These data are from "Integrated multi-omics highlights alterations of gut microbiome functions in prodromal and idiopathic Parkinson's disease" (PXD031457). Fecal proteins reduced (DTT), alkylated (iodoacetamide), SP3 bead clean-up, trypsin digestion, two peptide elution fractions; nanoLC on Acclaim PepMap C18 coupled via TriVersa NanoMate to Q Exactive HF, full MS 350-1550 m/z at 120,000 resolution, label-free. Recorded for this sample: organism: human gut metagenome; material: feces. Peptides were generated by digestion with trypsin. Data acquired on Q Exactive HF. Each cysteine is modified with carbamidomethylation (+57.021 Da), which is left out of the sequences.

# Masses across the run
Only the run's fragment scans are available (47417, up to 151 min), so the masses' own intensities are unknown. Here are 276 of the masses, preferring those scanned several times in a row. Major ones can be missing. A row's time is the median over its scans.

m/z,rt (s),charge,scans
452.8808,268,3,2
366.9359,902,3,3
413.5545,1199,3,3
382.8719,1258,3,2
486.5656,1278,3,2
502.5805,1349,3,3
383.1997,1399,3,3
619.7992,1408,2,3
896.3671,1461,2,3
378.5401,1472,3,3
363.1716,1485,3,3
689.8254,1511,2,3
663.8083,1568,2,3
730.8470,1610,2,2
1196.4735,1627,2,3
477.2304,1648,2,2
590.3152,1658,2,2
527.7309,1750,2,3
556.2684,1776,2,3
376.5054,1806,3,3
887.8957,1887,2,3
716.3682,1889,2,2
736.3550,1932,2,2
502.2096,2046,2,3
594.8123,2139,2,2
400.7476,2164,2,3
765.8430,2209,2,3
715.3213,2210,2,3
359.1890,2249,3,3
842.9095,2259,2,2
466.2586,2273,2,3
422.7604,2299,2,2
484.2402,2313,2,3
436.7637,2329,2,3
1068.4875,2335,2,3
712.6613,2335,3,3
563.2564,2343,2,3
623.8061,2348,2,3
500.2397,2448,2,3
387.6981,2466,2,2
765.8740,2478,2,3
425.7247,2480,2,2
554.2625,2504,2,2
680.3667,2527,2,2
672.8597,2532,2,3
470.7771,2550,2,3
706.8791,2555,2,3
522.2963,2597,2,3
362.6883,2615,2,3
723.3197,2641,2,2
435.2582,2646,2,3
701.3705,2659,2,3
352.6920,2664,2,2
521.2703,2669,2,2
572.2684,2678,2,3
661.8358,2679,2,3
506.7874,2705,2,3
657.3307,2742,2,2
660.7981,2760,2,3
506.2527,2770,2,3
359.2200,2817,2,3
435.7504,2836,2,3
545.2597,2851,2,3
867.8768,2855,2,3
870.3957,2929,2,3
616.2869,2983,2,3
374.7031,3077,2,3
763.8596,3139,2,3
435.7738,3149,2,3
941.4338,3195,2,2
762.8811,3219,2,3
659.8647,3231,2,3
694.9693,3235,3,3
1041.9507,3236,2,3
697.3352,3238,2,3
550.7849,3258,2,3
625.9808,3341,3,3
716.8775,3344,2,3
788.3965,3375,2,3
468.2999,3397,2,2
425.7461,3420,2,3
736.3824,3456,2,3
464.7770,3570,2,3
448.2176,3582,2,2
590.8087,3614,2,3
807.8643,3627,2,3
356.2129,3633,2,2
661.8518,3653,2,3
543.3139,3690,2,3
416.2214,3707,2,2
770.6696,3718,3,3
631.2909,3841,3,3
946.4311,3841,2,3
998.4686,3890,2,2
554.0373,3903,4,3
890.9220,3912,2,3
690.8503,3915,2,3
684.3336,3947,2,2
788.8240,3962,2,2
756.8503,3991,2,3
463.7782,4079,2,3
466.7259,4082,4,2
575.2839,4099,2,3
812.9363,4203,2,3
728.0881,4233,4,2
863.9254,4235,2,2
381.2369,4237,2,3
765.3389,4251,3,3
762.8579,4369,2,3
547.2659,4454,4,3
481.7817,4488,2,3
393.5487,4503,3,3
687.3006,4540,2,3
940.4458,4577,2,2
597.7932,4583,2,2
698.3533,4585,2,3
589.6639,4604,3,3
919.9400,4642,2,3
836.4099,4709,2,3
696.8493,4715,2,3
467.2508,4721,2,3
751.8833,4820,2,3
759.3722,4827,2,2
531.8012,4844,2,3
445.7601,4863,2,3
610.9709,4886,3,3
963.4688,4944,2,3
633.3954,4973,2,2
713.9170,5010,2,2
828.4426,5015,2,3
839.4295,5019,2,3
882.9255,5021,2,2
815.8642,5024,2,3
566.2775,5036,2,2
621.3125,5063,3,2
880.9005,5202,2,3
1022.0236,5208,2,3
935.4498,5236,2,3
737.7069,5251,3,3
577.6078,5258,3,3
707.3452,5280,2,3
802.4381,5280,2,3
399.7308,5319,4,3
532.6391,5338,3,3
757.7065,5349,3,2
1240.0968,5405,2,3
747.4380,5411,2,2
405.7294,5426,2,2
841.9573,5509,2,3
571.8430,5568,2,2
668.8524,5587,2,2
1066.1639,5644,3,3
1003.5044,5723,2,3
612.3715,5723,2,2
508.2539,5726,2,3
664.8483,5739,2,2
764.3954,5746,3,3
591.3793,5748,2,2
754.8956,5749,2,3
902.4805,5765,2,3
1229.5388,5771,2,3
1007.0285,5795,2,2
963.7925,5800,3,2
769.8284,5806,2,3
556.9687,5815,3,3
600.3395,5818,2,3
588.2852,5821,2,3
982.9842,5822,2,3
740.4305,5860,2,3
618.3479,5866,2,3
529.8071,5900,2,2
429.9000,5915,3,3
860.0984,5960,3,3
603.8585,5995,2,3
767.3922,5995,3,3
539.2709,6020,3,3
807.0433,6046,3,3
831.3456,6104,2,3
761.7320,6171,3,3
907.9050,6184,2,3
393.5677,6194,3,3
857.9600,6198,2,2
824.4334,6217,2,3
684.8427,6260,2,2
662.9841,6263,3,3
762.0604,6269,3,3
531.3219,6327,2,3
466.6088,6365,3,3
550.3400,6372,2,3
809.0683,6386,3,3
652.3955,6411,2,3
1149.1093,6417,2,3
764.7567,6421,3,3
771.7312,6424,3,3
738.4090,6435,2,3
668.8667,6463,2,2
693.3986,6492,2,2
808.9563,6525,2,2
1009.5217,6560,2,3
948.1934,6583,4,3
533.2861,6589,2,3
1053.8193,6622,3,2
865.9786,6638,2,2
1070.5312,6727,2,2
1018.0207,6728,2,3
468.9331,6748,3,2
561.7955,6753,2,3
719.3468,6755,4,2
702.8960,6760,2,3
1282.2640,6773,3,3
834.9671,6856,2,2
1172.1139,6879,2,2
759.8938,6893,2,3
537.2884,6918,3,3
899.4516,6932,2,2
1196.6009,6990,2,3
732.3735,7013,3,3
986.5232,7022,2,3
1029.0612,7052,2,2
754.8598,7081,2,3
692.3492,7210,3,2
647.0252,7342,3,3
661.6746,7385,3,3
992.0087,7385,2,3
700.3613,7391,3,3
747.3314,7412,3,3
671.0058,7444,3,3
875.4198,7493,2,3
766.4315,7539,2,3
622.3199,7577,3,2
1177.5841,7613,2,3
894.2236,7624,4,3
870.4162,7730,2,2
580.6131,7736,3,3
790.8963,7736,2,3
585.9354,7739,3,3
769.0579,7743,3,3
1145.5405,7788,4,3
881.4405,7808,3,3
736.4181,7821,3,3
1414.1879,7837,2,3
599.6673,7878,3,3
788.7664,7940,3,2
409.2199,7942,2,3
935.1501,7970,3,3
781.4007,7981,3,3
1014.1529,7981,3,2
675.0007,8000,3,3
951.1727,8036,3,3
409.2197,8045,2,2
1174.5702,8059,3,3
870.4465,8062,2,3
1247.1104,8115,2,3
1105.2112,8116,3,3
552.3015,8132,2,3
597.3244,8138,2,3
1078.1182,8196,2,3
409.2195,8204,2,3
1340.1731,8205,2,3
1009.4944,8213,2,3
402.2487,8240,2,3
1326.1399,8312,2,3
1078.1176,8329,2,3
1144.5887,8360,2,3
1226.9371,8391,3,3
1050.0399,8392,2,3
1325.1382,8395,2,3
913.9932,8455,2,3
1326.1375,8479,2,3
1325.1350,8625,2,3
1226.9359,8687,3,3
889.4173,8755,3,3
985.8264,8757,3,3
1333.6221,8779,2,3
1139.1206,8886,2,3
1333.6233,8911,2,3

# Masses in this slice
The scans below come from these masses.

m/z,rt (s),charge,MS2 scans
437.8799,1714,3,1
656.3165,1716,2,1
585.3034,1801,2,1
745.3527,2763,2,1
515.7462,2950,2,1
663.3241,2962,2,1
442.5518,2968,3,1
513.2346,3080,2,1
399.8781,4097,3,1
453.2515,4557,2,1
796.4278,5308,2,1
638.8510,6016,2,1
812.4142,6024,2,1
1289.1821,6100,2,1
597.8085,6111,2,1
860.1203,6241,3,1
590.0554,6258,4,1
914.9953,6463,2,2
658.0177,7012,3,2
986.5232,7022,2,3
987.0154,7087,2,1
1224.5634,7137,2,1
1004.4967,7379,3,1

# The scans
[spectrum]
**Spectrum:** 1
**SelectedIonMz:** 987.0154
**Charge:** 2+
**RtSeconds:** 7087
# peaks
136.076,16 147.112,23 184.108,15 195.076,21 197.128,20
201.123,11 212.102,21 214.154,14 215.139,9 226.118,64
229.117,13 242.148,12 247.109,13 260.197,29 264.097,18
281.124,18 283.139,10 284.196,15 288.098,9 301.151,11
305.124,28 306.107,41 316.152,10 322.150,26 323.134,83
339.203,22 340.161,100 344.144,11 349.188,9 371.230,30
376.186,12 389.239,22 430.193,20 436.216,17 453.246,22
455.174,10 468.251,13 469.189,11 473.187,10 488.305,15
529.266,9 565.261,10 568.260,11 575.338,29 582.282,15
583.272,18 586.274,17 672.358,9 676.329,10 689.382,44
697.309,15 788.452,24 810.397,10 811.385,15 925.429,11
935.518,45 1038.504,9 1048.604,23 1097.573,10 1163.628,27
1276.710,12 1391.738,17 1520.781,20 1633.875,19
Proposed sequence: NPQLQ(deam)DLDIFVNSVEIK
Confidence in the match: very strong, 99%
Fragment assignments: y1 (147.112), y2 (260.197), y3 (389.239), y4 (488.305), y5 (575.338), y6 (689.382), y7 (788.452), y8 (935.518), y9 (1048.604), y10 (1163.628), y11 (1276.710), y12 (1391.738), y13 (1520.781), y14 (1633.875), b2 (212.102), b3 (340.161), b4 (453.246), b5 (582.282), b6 (697.309), b7 (810.397), b8 (925.429), b9 (1038.504), y3-H2O (371.230), y6-NH3 (672.358), b2-NH3 (195.076), b3-H2O (322.150), b3-NH3 (323.134), b4-NH3 (436.216), b5-NH3 (565.261), a2 (184.108), int. DL-CO (201.123), int. QL-CO (214.154), int. PQ (226.118), int. DL (229.117), int. QL (242.148), int. VNS-H2O (283.139), int. VNS (301.151), int. SVE (316.152), int. PQL (339.203), int. DLD (344.144), int. DIF (376.186), int. NSVE (430.193), int. Q(deam)DLD (473.187), int. PQLQ(deam)D (583.272)

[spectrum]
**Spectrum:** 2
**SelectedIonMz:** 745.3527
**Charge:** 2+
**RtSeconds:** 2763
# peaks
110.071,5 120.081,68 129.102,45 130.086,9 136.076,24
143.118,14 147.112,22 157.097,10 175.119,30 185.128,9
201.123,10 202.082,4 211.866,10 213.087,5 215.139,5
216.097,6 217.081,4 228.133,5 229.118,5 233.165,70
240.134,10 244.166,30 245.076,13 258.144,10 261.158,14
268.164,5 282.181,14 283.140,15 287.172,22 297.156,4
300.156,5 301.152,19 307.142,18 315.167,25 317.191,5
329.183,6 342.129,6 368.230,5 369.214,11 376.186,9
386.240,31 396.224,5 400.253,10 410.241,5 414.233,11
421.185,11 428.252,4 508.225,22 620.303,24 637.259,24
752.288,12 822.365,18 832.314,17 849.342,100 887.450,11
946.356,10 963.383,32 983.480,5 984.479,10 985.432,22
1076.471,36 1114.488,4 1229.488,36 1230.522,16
Proposed sequence: VGSGILNPDESNCK
Confidence in the match: very strong, 99%
Fragment assignments: y1 (147.112), y2 (307.142), y3 (421.185), y4 (508.225), y5 (637.259), y6 (752.288), y7 (849.342), y8 (963.383), y9 (1076.471), b2 (157.097), b4 (301.152), b5 (414.233), y1-NH3 (130.086), y7-NH3 (832.314), y8-NH3 (946.356), b4-H2O (283.140), b5-H2O (396.224), a2 (129.102), a5 (386.240), int. GSG (202.082), int. SGI-H2O (240.134), int. SGI (258.144), int. GSGI (315.167), int. PDE (342.129)

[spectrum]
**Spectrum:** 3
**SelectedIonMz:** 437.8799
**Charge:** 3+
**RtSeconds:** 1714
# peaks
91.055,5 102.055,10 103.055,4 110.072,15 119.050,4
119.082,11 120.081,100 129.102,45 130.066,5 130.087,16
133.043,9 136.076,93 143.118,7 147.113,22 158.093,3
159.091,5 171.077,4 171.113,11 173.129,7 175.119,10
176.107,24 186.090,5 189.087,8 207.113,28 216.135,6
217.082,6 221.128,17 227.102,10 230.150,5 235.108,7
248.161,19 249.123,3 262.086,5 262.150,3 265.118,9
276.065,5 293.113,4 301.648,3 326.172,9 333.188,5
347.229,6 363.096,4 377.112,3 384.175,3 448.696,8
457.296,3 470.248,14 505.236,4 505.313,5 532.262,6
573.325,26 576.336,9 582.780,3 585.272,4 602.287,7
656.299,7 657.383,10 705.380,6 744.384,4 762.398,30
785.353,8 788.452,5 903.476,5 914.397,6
Proposed sequence: FTCDSKPEVTK
Confidence in the match: very strong, 99%
Fragment assignments: y1 (147.113), y2 (248.161), y3 (347.229), y5 (573.325), y7 (788.452), y8 (903.476), y9²⁺ (532.262), y10²⁺ (582.780), b2 (249.123), y1-H2O (129.102), y1-NH3 (130.087), y2-H2O (230.150), a2 (221.128), int. PEV (326.172), int. CDS (363.096), int. TCD (377.112), imm(E) (102.055), imm(F) (120.081), imm(C(cam)) (133.043)
Probably co-isolated: YAYEEADHASR, 3+, precursor 437.86. Ions: y1 (175.119), b2 (235.108), y2 (262.150), y3 (333.188), y4 (470.248), y5 (585.272), y7 (785.353), y8 (914.397)

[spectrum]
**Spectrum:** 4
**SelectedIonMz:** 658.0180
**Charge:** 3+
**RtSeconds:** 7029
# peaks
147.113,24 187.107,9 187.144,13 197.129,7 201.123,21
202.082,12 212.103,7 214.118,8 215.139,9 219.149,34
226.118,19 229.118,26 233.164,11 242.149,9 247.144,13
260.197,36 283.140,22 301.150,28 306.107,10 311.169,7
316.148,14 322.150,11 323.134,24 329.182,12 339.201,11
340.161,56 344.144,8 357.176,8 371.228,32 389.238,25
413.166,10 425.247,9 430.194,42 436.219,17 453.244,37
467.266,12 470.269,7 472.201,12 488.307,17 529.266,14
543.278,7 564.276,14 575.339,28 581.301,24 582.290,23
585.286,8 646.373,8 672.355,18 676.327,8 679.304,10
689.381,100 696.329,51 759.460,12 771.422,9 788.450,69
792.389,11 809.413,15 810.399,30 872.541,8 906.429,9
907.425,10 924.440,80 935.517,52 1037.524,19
Relative to scan 1, this peptide measures about 0.98 Da lighter. Shared peaks include that scan's y1, y2, y3, y4, y5, y6, y7 and y8. Moved by the same mass: that scan's b5 to 581.301, b6 to 696.329, b7 to 809.413, b8 to 924.440, b9 to 1037.524.
Proposed sequence: NPQLQDLDIFVNSVEIK
Confidence in the match: very strong, 99%
Fragment assignments: y1 (147.113), y2 (260.197), y3 (389.238), y4 (488.307), y5 (575.339), y6 (689.381), y7 (788.450), y8 (935.517), b2 (212.103), b3 (340.161), b4 (453.244), b5 (581.301), b6 (696.329), b7 (809.413), b8 (924.440), b9 (1037.524), y3-H2O (371.228), y6-NH3 (672.355), y7-NH3 (771.422), b3-H2O (322.150), b3-NH3 (323.134), b4-NH3 (436.219), b5-NH3 (564.276), b6-NH3 (679.304), b7-NH3 (792.389), b8-H2O (906.429), a4 (425.247), int. SV (187.107), int. DL-CO (201.123), int. NS (202.082), int. VN (214.118), int. FV-CO (219.149), int. PQ (226.118), int. DL (229.118), int. QL (242.149), int. FV (247.144), int. VNS-H2O (283.140), int. VNS (301.150), int. SVE (316.148), int. PQL (339.201), int. DLD (344.144), int. LQD (357.176), int. NSVE (430.194), int. QDLD (472.201), int. PQLQD (582.290), b8-H2O iso1 (907.425)

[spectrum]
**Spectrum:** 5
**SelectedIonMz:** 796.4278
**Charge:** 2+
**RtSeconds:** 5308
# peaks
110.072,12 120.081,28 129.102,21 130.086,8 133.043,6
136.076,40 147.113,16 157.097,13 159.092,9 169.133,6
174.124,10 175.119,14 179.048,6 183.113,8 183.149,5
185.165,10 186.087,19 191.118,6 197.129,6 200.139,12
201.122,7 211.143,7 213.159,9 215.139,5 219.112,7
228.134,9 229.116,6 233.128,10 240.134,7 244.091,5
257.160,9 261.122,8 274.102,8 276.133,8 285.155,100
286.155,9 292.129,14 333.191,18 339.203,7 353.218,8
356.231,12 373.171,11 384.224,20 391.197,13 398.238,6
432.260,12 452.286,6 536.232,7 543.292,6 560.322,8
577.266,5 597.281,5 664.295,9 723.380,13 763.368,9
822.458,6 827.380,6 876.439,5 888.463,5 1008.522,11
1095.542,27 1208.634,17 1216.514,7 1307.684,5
Proposed sequence: VGQVISGEVYQVWK
Confidence in the match: very strong, 99%
Fragment assignments: y1 (147.113), y2 (333.191), y3 (432.260), y4 (560.322), y5 (723.380), y6 (822.458), y8 (1008.522), y9 (1095.542), y10 (1208.634), y11 (1307.684), b2 (157.097), b3 (285.155), b4 (384.224), y1-NH3 (130.086), y4-NH3 (543.292), a2 (129.102), a3 (257.160), a4 (356.231), int. IS-H2O (183.113), int. VI-CO (185.165), int. GQ (186.087), int. QV-CO (200.139), int. IS (201.122), int. VI (213.159), int. QV (228.134), int. EV (229.116), int. SGE (274.102), int. VW (286.155), int. YQ (292.129), int. SGEV (373.171), int. VYQ (391.197), int. GQVI (398.238), imm(Y) (136.076), imm(W) (159.092)

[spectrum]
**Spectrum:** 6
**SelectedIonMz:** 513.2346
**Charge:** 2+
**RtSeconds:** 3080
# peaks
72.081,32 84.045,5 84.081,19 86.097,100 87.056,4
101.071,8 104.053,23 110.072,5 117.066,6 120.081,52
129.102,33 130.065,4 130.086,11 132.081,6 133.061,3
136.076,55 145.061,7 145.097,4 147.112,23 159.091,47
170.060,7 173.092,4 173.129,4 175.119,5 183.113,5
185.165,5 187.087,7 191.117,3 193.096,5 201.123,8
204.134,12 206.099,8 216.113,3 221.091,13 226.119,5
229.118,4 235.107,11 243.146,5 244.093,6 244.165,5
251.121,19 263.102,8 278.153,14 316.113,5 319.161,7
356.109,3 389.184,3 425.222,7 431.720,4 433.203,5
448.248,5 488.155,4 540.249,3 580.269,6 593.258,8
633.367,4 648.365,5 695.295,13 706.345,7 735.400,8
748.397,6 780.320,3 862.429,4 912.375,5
Proposed sequence: IDQEDFMK
Confidence in the match: very strong, 99%
Fragment assignments: y1 (147.112), y2 (278.153), y3 (425.222), y4 (540.249), y7 (912.375), b2 (229.118), y1-H2O (129.102), y1-NH3 (130.086), y6-NH3 (780.320), a2 (201.123), imm(E-H2O) (84.045), imm(K-NH3) (84.081), imm(L/I) (86.097), imm(Q) (101.071), imm(M) (104.053), imm(F) (120.081)

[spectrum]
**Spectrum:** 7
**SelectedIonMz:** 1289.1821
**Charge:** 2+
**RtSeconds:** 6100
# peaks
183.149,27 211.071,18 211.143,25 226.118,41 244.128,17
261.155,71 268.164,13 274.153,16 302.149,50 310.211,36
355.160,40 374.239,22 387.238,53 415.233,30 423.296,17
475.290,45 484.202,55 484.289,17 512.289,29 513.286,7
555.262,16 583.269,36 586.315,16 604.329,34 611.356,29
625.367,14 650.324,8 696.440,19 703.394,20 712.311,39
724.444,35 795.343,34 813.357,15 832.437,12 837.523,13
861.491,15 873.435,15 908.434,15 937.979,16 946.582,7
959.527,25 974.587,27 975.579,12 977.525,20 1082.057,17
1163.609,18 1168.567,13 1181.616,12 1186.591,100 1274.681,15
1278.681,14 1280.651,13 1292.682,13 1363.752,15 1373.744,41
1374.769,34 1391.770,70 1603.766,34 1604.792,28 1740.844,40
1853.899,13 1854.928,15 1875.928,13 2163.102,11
Proposed sequence: LPGFPIVLHGSSSVPQEEVETINK
Confidence in the match: very strong, 99%
Fragment assignments: y2 (261.155), y3 (374.239), y4 (475.290), y5 (604.329), y6 (703.394), y7 (832.437), y10 (1186.591), y15 (1603.766), y16 (1740.844), y17 (1853.899), y20 (2163.102), y20²⁺ (1082.057), b2 (211.143), b3 (268.164), b4 (415.233), b5 (512.289), b6 (625.367), b7 (724.444), b8 (837.523), b9 (974.587), b13 (1292.682), b14 (1391.770), b18²⁺ (937.979), y2-NH3 (244.128), y5-H2O (586.315), y10-H2O (1168.567), b13-H2O (1274.681), b14-H2O (1373.744), a2 (183.149), a4 (387.238), a5 (484.289), a7 (696.440), a9 (946.582), prec-NH3²⁺ (1280.651), int. PQ (226.118), int. PGF (302.149), int. PIV (310.211), int. PQE (355.160), int. PIVL (423.296), int. PQEE (484.202), int. PQEEV (583.269), int. PGFPIV (611.356), int. PQEEVE (712.311)

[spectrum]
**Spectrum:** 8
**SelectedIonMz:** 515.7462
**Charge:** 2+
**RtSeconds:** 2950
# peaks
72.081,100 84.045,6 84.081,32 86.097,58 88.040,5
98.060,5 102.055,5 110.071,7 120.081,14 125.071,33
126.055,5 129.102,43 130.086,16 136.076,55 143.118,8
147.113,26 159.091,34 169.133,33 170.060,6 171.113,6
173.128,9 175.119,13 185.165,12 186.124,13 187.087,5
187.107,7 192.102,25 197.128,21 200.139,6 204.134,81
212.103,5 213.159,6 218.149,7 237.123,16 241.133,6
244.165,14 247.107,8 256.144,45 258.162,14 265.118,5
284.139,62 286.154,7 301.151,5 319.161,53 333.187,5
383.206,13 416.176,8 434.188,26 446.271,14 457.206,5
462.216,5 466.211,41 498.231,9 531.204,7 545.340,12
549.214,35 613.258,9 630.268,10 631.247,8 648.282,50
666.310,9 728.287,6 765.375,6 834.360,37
Proposed sequence: VPWVDDN(deam)GK
Confidence in the match: very strong, 99%
Fragment assignments: y1 (147.113), y2 (204.134), y3 (319.161), y4 (434.188), y5 (549.214), y6 (648.282), y7 (834.360), y8²⁺ (466.211), b2 (197.128), b3 (383.206), y1-H2O (129.102), y1-NH3 (130.086), y2-H2O (186.124), y2-NH3 (187.107), y3-H2O (301.151), y4-H2O (416.176), y5-H2O (531.204), y6-H2O (630.268), y8-H2O²⁺ (457.206), a2 (169.133), int. PW-CO (256.144), int. WV-CO (258.162), int. PW (284.139), int. WV (286.154), int. PWVD (498.231), int. PWVDD (613.258), int. PWVDDN(deam) (728.287), imm(V) (72.081), imm(K-NH3) (84.081), imm(D) (88.040), imm(W) (159.091)

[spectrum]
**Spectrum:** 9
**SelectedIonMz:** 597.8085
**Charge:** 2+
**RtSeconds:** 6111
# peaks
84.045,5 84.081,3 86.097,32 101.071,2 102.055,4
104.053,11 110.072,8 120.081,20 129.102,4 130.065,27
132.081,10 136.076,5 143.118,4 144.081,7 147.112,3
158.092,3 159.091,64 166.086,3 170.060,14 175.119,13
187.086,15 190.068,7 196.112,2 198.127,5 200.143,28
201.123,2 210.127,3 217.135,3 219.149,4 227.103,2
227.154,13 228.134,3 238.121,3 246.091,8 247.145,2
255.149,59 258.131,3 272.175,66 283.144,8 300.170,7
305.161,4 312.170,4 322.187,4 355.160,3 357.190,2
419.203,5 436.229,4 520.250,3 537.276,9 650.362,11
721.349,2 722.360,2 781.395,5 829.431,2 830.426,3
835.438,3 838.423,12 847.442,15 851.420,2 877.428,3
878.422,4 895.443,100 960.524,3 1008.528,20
Proposed sequence: WLGGMLTNFR
Confidence in the match: very strong, 99%
Fragment assignments: y1 (175.119), y2 (322.187), y3 (436.229), y4 (537.276), y5 (650.362), y6 (781.395), y7 (838.423), y8 (895.443), y9 (1008.528), b2 (300.170), b3 (357.190), y1-NH3 (158.092), y2-NH3 (305.161), y3-NH3 (419.203), y4-NH3 (520.250), y8-H2O (877.428), y8-NH3 (878.422), a2 (272.175), int. LGG (228.134), int. GGM (246.091), imm(L/I) (86.097), imm(M) (104.053), imm(F) (120.081), imm(W) (159.091)

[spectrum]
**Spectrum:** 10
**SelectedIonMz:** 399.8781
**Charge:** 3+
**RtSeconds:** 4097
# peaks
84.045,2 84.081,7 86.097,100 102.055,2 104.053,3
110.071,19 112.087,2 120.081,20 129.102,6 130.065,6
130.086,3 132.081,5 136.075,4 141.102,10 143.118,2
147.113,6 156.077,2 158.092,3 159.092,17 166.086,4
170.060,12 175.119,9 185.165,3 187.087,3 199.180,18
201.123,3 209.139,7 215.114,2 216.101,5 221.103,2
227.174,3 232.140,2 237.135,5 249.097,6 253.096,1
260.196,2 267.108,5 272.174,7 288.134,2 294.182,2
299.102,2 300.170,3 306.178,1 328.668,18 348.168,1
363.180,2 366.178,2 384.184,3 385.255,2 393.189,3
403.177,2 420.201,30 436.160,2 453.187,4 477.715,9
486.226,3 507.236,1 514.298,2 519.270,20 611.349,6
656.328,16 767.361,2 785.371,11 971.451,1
Proposed sequence: ILWEHVGMGR
Confidence in the match: very strong, 99%
Fragment assignments: y1 (175.119), y2 (232.140), y3 (363.180), y4 (420.201), y5 (519.270), y6 (656.328), y6²⁺ (328.668), y7 (785.371), y7²⁺ (393.189), y8 (971.451), y8²⁺ (486.226), b2 (227.174), y1-NH3 (158.092), y2-NH3 (215.114), y4-NH3 (403.177), y7-H2O (767.361), y7-H2O²⁺ (384.184), y8-NH3²⁺ (477.715), a2 (199.180), a3 (385.255), int. HV-CO (209.139), int. HV (237.135), int. EH-H2O (249.097), int. EH (267.108), int. LW-CO (272.174), int. VGM (288.134), int. LW (300.170), int. EHV-H2O (348.168), int. EHV (366.178), int. WEH (453.187), imm(E-H2O) (84.045), imm(L/I) (86.097), imm(E) (102.055), imm(M) (104.053), imm(H) (110.071), imm(R-NH3) (112.087), imm(W) (159.092)

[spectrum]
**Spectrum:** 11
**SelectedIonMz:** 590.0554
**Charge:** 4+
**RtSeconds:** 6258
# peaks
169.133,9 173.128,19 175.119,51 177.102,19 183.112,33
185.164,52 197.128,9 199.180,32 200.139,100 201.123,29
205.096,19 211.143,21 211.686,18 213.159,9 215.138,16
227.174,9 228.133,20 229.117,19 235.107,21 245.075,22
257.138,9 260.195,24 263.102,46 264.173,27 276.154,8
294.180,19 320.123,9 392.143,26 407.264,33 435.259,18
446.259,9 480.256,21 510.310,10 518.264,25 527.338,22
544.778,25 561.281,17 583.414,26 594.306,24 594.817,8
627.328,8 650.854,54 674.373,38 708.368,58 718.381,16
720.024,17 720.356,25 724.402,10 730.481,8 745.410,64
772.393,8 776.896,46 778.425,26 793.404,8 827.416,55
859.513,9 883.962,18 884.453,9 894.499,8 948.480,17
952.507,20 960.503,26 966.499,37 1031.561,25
Proposed sequence: AKFDELTHDLVEMTAEPVRR
Confidence in the match: very strong, 99%
Fragment assignments: y1 (175.119), y4 (527.338), y4²⁺ (264.173), y8²⁺ (480.256), y9²⁺ (544.778), y10²⁺ (594.306), y11²⁺ (650.854), y12²⁺ (708.368), y13²⁺ (776.896), y13³⁺ (518.264), y14²⁺ (827.416), y15²⁺ (883.962), y16²⁺ (948.480), y18³⁺ (720.024), b2 (200.139), y4-NH3 (510.310), b2-NH3 (183.112), int. FDE (392.143), y18³⁺ iso1 (720.356)

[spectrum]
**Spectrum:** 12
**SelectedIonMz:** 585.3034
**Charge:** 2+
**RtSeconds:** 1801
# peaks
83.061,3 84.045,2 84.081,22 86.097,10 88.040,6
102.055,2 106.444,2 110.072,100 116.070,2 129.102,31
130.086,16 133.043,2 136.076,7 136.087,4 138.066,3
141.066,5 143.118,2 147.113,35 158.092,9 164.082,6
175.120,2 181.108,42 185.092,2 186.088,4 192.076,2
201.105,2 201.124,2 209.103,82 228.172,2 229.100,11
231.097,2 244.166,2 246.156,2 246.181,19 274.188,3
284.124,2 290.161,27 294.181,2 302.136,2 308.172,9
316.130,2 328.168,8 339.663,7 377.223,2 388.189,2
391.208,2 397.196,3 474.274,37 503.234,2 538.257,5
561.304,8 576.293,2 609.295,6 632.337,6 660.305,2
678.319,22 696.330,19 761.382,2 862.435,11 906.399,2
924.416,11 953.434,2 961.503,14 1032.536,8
Proposed sequence: HAVTEASPMVK
Confidence in the match: very strong, 99%
Fragment assignments: y1 (147.113), y2 (246.181), y3 (377.223), y4 (474.274), y5 (561.304), y6 (632.337), y7 (761.382), y8 (862.435), y9 (961.503), y10 (1032.536), b2 (209.103), b3 (308.172), b5 (538.257), b6 (609.295), b7 (696.330), b8²⁺ (397.196), b9 (924.416), y1-H2O (129.102), y1-NH3 (130.086), y2-H2O (228.172), b3-H2O (290.161), b4-H2O (391.208), b7-H2O (678.319), b7-H2O²⁺ (339.663), b8-H2O²⁺ (388.189), b9-H2O (906.399), a2 (181.108), prec-H2O²⁺ (576.293), int. SP (185.092), int. PM-CO (201.105), int. VT (201.124), int. PM (229.100), int. TE (231.097), int. TEA-H2O (284.124), int. TEA (302.136), int. SPM (316.130), int. PMV (328.168), imm(E-H2O) (84.045), imm(K-NH3) (84.081), imm(E) (102.055), imm(H) (110.072)

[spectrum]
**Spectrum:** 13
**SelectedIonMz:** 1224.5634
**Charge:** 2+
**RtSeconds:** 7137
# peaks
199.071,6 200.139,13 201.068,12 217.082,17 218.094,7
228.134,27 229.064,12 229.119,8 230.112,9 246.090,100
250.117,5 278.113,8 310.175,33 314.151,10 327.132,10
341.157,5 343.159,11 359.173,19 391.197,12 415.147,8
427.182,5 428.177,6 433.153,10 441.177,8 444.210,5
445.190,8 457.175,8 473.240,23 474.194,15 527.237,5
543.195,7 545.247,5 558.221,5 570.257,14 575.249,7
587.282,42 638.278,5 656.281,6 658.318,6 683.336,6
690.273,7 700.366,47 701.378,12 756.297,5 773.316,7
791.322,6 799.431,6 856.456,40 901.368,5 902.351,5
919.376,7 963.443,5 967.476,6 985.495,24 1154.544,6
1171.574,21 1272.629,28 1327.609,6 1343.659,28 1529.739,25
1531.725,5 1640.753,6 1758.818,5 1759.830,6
Proposed sequence: MNIDTDTQWATWEGVLNYYK
Confidence in the match: very strong, 99%
Fragment assignments: y2 (310.175), y3 (473.240), y4 (587.282), y5 (700.366), y6 (799.431), y7 (856.456), y8 (985.495), y9 (1171.574), y10 (1272.629), y11 (1343.659), y12 (1529.739), y14 (1758.818), b2 (246.090), b3 (359.173), b4 (474.194), b5 (575.249), b6 (690.273), b7 (791.322), b8 (919.376), y4-NH3 (570.257), y5-NH3 (683.336), y8-H2O (967.476), y9-NH3 (1154.544), y13-NH3 (1640.753), b2-NH3 (229.064), b4-NH3 (457.175), b5-NH3 (558.221), b7-H2O (773.316), b8-H2O (901.368), b8-NH3 (902.351), a2 (218.094), int. DT-H2O (199.071), int. NI-CO (200.139), int. DT (217.082), int. NI (228.134), int. ID (229.119), int. TQ (230.112), int. NY-CO (250.117), int. NY (278.113), int. YY (327.132), int. NID (343.159), int. LNY (391.197), int. DTDT (433.153), int. NYY (441.177), int. NIDT (444.210), int. IDTD (445.190), int. WATW (545.247), y14 iso1 (1759.830)

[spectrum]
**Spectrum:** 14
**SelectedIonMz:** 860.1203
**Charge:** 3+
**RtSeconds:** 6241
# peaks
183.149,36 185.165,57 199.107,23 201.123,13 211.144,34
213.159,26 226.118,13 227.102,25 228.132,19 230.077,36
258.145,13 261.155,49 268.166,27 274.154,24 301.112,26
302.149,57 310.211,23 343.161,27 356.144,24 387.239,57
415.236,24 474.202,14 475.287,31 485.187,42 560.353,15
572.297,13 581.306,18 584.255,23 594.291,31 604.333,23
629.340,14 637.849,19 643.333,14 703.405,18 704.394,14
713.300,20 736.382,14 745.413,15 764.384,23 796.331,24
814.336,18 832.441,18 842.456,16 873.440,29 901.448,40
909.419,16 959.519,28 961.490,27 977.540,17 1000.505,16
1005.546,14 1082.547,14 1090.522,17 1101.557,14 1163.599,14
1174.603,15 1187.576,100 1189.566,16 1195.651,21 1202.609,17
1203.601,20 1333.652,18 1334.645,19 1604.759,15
Against scan 7, this peptide measures about 0.99 Da heavier. Shared peaks include that scan's b2, b3, b4, y2, y4, y5, y6 and y7. Shifted by that mass, divided by the ion's charge: that scan's y10 to 1187.576, y15 to 1604.759, y20²⁺ to 1082.547.
Proposed sequence: LPGFPIVLHGSSSVPQ(deam)EEVETINK
Confidence in the match: very strong, 99%
Fragment assignments: y2 (261.155), y4 (475.287), y5 (604.333), y6 (703.405), y7 (832.441), y8 (961.490), y9 (1090.522), y10 (1187.576), y10²⁺ (594.291), y15 (1604.759), y20²⁺ (1082.547), b2 (211.144), b3 (268.166), b4 (415.236), b13-H2O²⁺ (637.849), a2 (183.149), a4 (387.239), int. PGF (302.149), int. PIV (310.211), int. PQ(deam)E (356.144), int. PQ(deam)EE (485.187), int. PIVLH (560.353), int. PQ(deam)EEV (584.255), int. PQ(deam)EEVE (713.300)

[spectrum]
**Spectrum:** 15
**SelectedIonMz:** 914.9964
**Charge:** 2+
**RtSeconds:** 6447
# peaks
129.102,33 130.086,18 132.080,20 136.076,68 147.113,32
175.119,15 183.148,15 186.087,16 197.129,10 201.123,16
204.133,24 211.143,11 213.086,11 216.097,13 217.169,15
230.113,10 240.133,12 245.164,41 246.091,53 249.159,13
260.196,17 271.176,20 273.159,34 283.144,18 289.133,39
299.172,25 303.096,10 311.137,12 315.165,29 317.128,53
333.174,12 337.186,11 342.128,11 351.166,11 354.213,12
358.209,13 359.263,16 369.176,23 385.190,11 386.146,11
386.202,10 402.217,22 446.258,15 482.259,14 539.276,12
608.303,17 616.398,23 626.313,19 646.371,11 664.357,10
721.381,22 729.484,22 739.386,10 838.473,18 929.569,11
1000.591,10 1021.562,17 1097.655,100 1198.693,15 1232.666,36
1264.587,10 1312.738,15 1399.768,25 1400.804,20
Proposed sequence: MGGALSNTPATDLGAIVIK
Confidence in the match: very strong, 99%
Fragment assignments: y1 (147.113), y2 (260.196), y3 (359.263), y9 (929.569), y10 (1000.591), y11 (1097.655), y12 (1198.693), y13 (1312.738), y14 (1399.768), b3 (246.091), b4 (317.128), y1-H2O (129.102), y1-NH3 (130.086), a4 (289.133), int. GGA (186.087), int. GGAL (299.172), int. LSN (315.165), int. ALSN (386.202)

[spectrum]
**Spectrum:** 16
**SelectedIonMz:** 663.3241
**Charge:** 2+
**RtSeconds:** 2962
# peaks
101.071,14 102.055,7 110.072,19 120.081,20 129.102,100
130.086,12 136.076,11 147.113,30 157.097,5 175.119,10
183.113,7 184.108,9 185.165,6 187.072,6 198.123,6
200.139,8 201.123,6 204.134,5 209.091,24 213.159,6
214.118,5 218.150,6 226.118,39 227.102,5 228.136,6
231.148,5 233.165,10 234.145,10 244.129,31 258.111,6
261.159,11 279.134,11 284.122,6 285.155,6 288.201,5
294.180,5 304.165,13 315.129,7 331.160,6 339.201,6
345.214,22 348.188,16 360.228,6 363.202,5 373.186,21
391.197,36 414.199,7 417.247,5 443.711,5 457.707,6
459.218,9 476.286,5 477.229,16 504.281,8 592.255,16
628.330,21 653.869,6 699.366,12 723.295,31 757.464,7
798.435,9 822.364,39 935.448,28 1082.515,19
Proposed sequence: DKFIVMDENSK
Confidence in the match: very strong, 99%
Fragment assignments: y1 (147.113), y2 (234.145), y3 (348.188), y4 (477.229), y5 (592.255), y6 (723.295), y7 (822.364), y8 (935.448), y9 (1082.515), b2 (244.129), b3 (391.197), b4 (504.281), y1-H2O (129.102), y1-NH3 (130.086), y3-NH3 (331.160), y4-H2O (459.218), b2-H2O (226.118), b2-NH3 (227.102), b3-H2O (373.186), a3 (363.202), a4 (476.286), int. IV-CO (185.165), int. IV (213.159), int. FI-CO (233.165), int. FI (261.159), int. FIV (360.228), imm(E) (102.055), imm(F) (120.081)

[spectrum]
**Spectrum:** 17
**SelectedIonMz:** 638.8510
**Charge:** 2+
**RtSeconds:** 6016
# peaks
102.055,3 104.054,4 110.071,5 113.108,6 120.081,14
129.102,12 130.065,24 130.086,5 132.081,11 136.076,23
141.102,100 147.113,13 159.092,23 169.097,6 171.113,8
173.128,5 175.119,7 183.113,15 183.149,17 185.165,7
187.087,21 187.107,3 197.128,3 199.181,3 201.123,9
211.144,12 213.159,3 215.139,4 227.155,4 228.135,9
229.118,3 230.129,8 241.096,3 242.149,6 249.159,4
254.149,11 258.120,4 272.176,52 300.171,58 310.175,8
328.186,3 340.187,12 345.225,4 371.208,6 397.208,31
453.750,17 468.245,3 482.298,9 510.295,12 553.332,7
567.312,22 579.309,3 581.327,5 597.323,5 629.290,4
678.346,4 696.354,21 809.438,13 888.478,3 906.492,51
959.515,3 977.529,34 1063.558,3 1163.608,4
Proposed sequence: IWAPLEGLSYK
Confidence in the match: very strong, 99%
Fragment assignments: y1 (147.113), y2 (310.175), y3 (397.208), y4 (510.295), y5 (567.312), y6 (696.354), y7 (809.438), y8 (906.492), y8²⁺ (453.750), y9 (977.529), y10 (1163.608), b2 (300.171), b3 (371.208), y1-H2O (129.102), y1-NH3 (130.086), y6-H2O (678.346), y8-H2O (888.478), y9-H2O (959.515), a2 (272.176), int. AP-CO (141.102), int. AP (169.097), int. GL (171.113), int. LS-CO (173.128), int. LS-H2O (183.113), int. PL-CO (183.149), int. LS (201.123), int. PL (211.144), int. PLE (340.187), int. PLEGLS (597.323), imm(E) (102.055), imm(Y) (136.076), imm(W) (159.092)

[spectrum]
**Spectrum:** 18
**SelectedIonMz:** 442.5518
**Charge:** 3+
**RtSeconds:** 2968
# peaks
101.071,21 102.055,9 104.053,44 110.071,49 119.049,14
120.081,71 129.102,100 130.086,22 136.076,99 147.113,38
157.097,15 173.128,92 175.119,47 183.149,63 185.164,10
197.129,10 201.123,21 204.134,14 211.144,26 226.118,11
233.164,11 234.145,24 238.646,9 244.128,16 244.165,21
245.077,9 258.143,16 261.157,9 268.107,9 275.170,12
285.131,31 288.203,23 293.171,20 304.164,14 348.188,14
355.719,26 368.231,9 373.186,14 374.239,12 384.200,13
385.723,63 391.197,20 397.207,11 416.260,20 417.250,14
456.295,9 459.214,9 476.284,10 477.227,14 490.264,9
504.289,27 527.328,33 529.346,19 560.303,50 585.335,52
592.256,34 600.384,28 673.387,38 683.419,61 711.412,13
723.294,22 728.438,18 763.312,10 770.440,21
Same neutral mass as scan 16, in a different charge state and at about the same time. Shared peaks include scan 16's b3, b4, y1, y2, y3, y4, y5 and y6.
Proposed sequence: DKFIVMDENSK
Confidence in the match: very strong, 99%
Fragment assignments: y1 (147.113), y2 (234.145), y3 (348.188), y4 (477.227), y5 (592.256), y6 (723.294), b2 (244.128), b3 (391.197), b4 (504.289), y1-H2O (129.102), y1-NH3 (130.086), y4-H2O (459.214), b2-H2O (226.118), b3-H2O (373.186), b5-H2O (585.335), b5-H2O²⁺ (293.171), a4 (476.284), imm(E) (102.055), imm(M) (104.053), imm(F) (120.081)

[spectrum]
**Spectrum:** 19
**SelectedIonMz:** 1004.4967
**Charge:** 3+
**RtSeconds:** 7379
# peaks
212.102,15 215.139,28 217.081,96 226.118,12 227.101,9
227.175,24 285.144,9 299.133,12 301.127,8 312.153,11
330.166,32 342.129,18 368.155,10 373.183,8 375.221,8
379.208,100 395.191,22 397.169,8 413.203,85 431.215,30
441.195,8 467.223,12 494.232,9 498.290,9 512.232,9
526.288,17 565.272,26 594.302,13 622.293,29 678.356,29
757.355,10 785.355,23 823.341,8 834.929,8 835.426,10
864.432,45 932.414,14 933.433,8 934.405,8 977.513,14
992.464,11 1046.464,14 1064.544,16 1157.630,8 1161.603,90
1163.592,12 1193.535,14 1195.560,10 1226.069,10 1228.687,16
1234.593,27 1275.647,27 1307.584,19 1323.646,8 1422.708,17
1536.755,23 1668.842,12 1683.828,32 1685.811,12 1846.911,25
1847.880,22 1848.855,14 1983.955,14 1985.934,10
Proposed sequence: SELTLPNSSVHYFNFNPSLWLADGFR
Confidence in the match: very strong, 99%
Fragment assignments: y3 (379.208), y4 (494.232), y5 (565.272), y6 (678.356), y7 (864.432), y8 (977.513), y9 (1064.544), y10 (1161.603), y11 (1275.647), y12 (1422.708), y13 (1536.755), y14 (1683.828), y16 (1983.955), y21²⁺ (1234.593), b2 (217.081), b3 (330.166), b4 (431.215), y21-NH3²⁺ (1226.069), b3-H2O (312.153), b4-H2O (413.203), b5-H2O (526.288), int. PN (212.102), int. LT (215.139), int. PNS (299.133), int. HY (301.127), int. PNSSVH (622.293)

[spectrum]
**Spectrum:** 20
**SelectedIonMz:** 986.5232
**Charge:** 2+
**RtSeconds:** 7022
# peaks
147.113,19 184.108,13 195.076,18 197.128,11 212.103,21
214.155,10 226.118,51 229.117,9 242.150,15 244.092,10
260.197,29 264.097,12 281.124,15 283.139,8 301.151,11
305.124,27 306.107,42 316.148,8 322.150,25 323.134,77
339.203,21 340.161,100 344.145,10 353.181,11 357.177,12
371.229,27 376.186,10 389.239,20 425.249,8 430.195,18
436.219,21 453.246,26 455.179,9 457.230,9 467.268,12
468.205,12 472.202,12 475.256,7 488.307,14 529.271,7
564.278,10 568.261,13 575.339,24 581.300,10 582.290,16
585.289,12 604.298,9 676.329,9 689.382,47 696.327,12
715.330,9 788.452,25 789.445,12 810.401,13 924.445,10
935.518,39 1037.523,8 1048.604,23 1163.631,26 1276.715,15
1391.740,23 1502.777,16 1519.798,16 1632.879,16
The same neutral mass as scan 4, in a different charge state and at about the same time. Shared peaks include scan 4's y1, y2, y3, y4, y5, y6, y7 and y8.
Proposed sequence: NPQLQDLDIFVNSVEIK
Confidence in the match: very strong, 99%
Fragment assignments: y1 (147.113), y2 (260.197), y3 (389.239), y4 (488.307), y5 (575.339), y6 (689.382), y7 (788.452), y8 (935.518), y9 (1048.604), y10 (1163.631), y11 (1276.715), y12 (1391.740), y13 (1519.798), y14 (1632.879), b2 (212.103), b3 (340.161), b4 (453.246), b5 (581.300), b6 (696.327), b8 (924.445), b9 (1037.523), y3-H2O (371.229), y13-NH3 (1502.777), b2-NH3 (195.076), b3-H2O (322.150), b3-NH3 (323.134), b4-NH3 (436.219), b5-NH3 (564.278), a2 (184.108), a4 (425.249), int. QL-CO (214.155), int. PQ (226.118), int. DL (229.117), int. QL (242.150), int. QD (244.092), int. VNS-H2O (283.139), int. VNS (301.151), int. SVE (316.148), int. PQL (339.203), int. DLD (344.145), int. LQD (357.177), int. DIF (376.186), int. NSVE (430.195), int. DLDI (457.230), int. QDLD (472.202), int. DIFV (475.256), int. PQLQD (582.290)

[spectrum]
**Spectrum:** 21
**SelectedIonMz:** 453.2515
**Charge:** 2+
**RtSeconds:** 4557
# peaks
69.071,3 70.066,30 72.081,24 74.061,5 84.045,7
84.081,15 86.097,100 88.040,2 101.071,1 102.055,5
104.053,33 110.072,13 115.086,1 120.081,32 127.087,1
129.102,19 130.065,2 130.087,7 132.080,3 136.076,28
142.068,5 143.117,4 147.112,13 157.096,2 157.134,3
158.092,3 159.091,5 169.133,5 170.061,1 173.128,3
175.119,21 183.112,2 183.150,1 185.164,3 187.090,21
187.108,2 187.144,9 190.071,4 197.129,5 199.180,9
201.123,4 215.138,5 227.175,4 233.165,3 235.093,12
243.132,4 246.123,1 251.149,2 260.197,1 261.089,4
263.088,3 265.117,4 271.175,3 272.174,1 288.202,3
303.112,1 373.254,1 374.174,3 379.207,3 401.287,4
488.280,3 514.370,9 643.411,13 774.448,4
Proposed sequence: MMELLIR
Confidence in the match: very strong, 99%
Fragment assignments: y1 (175.119), y2 (288.202), y3 (401.287), y4 (514.370), y5 (643.411), y6 (774.448), b2 (263.088), y1-NH3 (158.092), y2-NH3 (271.175), a2 (235.093), int. MEL (374.174), imm(E-H2O) (84.045), imm(L/I) (86.097), imm(E) (102.055), imm(M) (104.053)

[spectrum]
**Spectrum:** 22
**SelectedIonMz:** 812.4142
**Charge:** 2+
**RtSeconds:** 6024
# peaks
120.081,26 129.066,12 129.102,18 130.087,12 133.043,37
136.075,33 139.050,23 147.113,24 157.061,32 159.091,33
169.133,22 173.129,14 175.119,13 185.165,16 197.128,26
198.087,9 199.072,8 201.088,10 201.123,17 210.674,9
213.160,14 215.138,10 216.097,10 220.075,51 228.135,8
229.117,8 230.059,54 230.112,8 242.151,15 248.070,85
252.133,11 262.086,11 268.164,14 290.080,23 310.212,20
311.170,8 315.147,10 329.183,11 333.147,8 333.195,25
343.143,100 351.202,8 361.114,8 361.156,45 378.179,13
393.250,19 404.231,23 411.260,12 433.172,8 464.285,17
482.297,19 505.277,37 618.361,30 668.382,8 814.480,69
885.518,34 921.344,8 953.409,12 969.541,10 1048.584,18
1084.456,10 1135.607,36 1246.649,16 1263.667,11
Proposed sequence: CSIQSYAPVLTAWK
Confidence in the match: very strong, 99%
Fragment assignments: y1 (147.113), y2 (333.195), y3 (404.231), y4 (505.277), y5 (618.361), y7 (814.480), y8 (885.518), y9 (1048.584), y10 (1135.607), y11 (1263.667), b2 (248.070), b3 (361.156), y1-H2O (129.102), y1-NH3 (130.087), y11-NH3 (1246.649), b2-H2O (230.059), b3-H2O (343.143), a1 (133.043), a2 (220.075), int. PV-CO (169.133), int. SI-CO (173.129), int. VL-CO (185.165), int. PV (197.128), int. QS-H2O (198.087), int. SI (201.123), int. VL (213.160), int. LT (215.138), int. QS (216.097), int. IQ (242.151), int. APV (268.164), int. PVL (310.212), int. SIQ-H2O (311.170), int. SIQ (329.183), int. PVLT (411.260), int. PVLTA (482.297), imm(Y) (136.075), imm(W) (159.091)

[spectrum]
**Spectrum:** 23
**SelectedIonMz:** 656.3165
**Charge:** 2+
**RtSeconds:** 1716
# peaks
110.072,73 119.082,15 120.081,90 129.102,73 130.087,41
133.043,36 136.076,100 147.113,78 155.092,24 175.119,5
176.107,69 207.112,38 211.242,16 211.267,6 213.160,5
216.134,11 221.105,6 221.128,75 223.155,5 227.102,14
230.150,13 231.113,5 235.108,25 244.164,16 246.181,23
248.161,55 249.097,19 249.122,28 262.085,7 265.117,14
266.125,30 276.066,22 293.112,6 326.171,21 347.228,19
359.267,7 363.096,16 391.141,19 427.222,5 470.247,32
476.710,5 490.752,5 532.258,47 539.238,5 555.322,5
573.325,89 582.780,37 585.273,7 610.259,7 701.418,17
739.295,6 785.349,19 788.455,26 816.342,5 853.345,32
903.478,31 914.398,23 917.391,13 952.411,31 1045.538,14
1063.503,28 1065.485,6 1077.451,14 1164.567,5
The same neutral mass as scan 3, at another charge and at about the same time. Shared peaks include scan 3's y1, y2, y3, y5, y7, y8, y9²⁺ and y10²⁺.
Proposed sequence: FTCDSKPEVTK
Confidence in the match: very strong, 99%
Fragment assignments: y1 (147.113), y2 (248.161), y3 (347.228), y5 (573.325), y6 (701.418), y7 (788.455), y8 (903.478), y9 (1063.503), y9²⁺ (532.258), y10 (1164.567), y10²⁺ (582.780), b2 (249.122), y1-H2O (129.102), y1-NH3 (130.087), y2-H2O (230.150), y5-H2O (555.322), b2-H2O (231.113), b3-H2O (391.141), a2 (221.128), int. SK (216.134), int. PE (227.102), int. TC (262.085), int. CD (276.066), int. PEV (326.171), int. CDS (363.096), imm(F) (120.081), imm(C(cam)) (133.043)
Probably co-isolated: YAYEEADHASR, 2+, precursor 656.28. Ions: y1 (175.119), b2 (235.108), y4 (470.247), y5 (585.273), y7 (785.349), y8 (914.398)

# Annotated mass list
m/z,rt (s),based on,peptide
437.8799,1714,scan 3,FTCDSKPEVTK
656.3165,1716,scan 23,FTCDSKPEVTK
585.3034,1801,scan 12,HAVTEASPMVK
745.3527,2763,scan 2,VGSGILNPDESNCK
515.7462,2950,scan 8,VPWVDDN(deam)GK
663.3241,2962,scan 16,DKFIVMDENSK
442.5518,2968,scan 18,DKFIVMDENSK
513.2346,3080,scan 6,IDQEDFMK
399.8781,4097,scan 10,ILWEHVGMGR
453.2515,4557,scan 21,MMELLIR
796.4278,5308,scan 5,VGQVISGEVYQVWK
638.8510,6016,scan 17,IWAPLEGLSYK
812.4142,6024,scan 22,CSIQSYAPVLTAWK
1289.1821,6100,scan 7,LPGFPIVLHGSSSVPQEEVETINK
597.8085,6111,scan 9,WLGGMLTNFR
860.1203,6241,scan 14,LPGFPIVLHGSSSVPQ(deam)EEVETINK
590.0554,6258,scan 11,AKFDELTHDLVEMTAEPVRR
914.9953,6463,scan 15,MGGALSNTPATDLGAIVIK
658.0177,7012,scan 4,NPQLQDLDIFVNSVEIK
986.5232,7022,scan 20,NPQLQDLDIFVNSVEIK
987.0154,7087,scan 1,NPQLQ(deam)DLDIFVNSVEIK
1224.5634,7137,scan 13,MNIDTDTQWATWEGVLNYYK
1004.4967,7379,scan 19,SELTLPNSSVHYFNFNPSLWLADGFR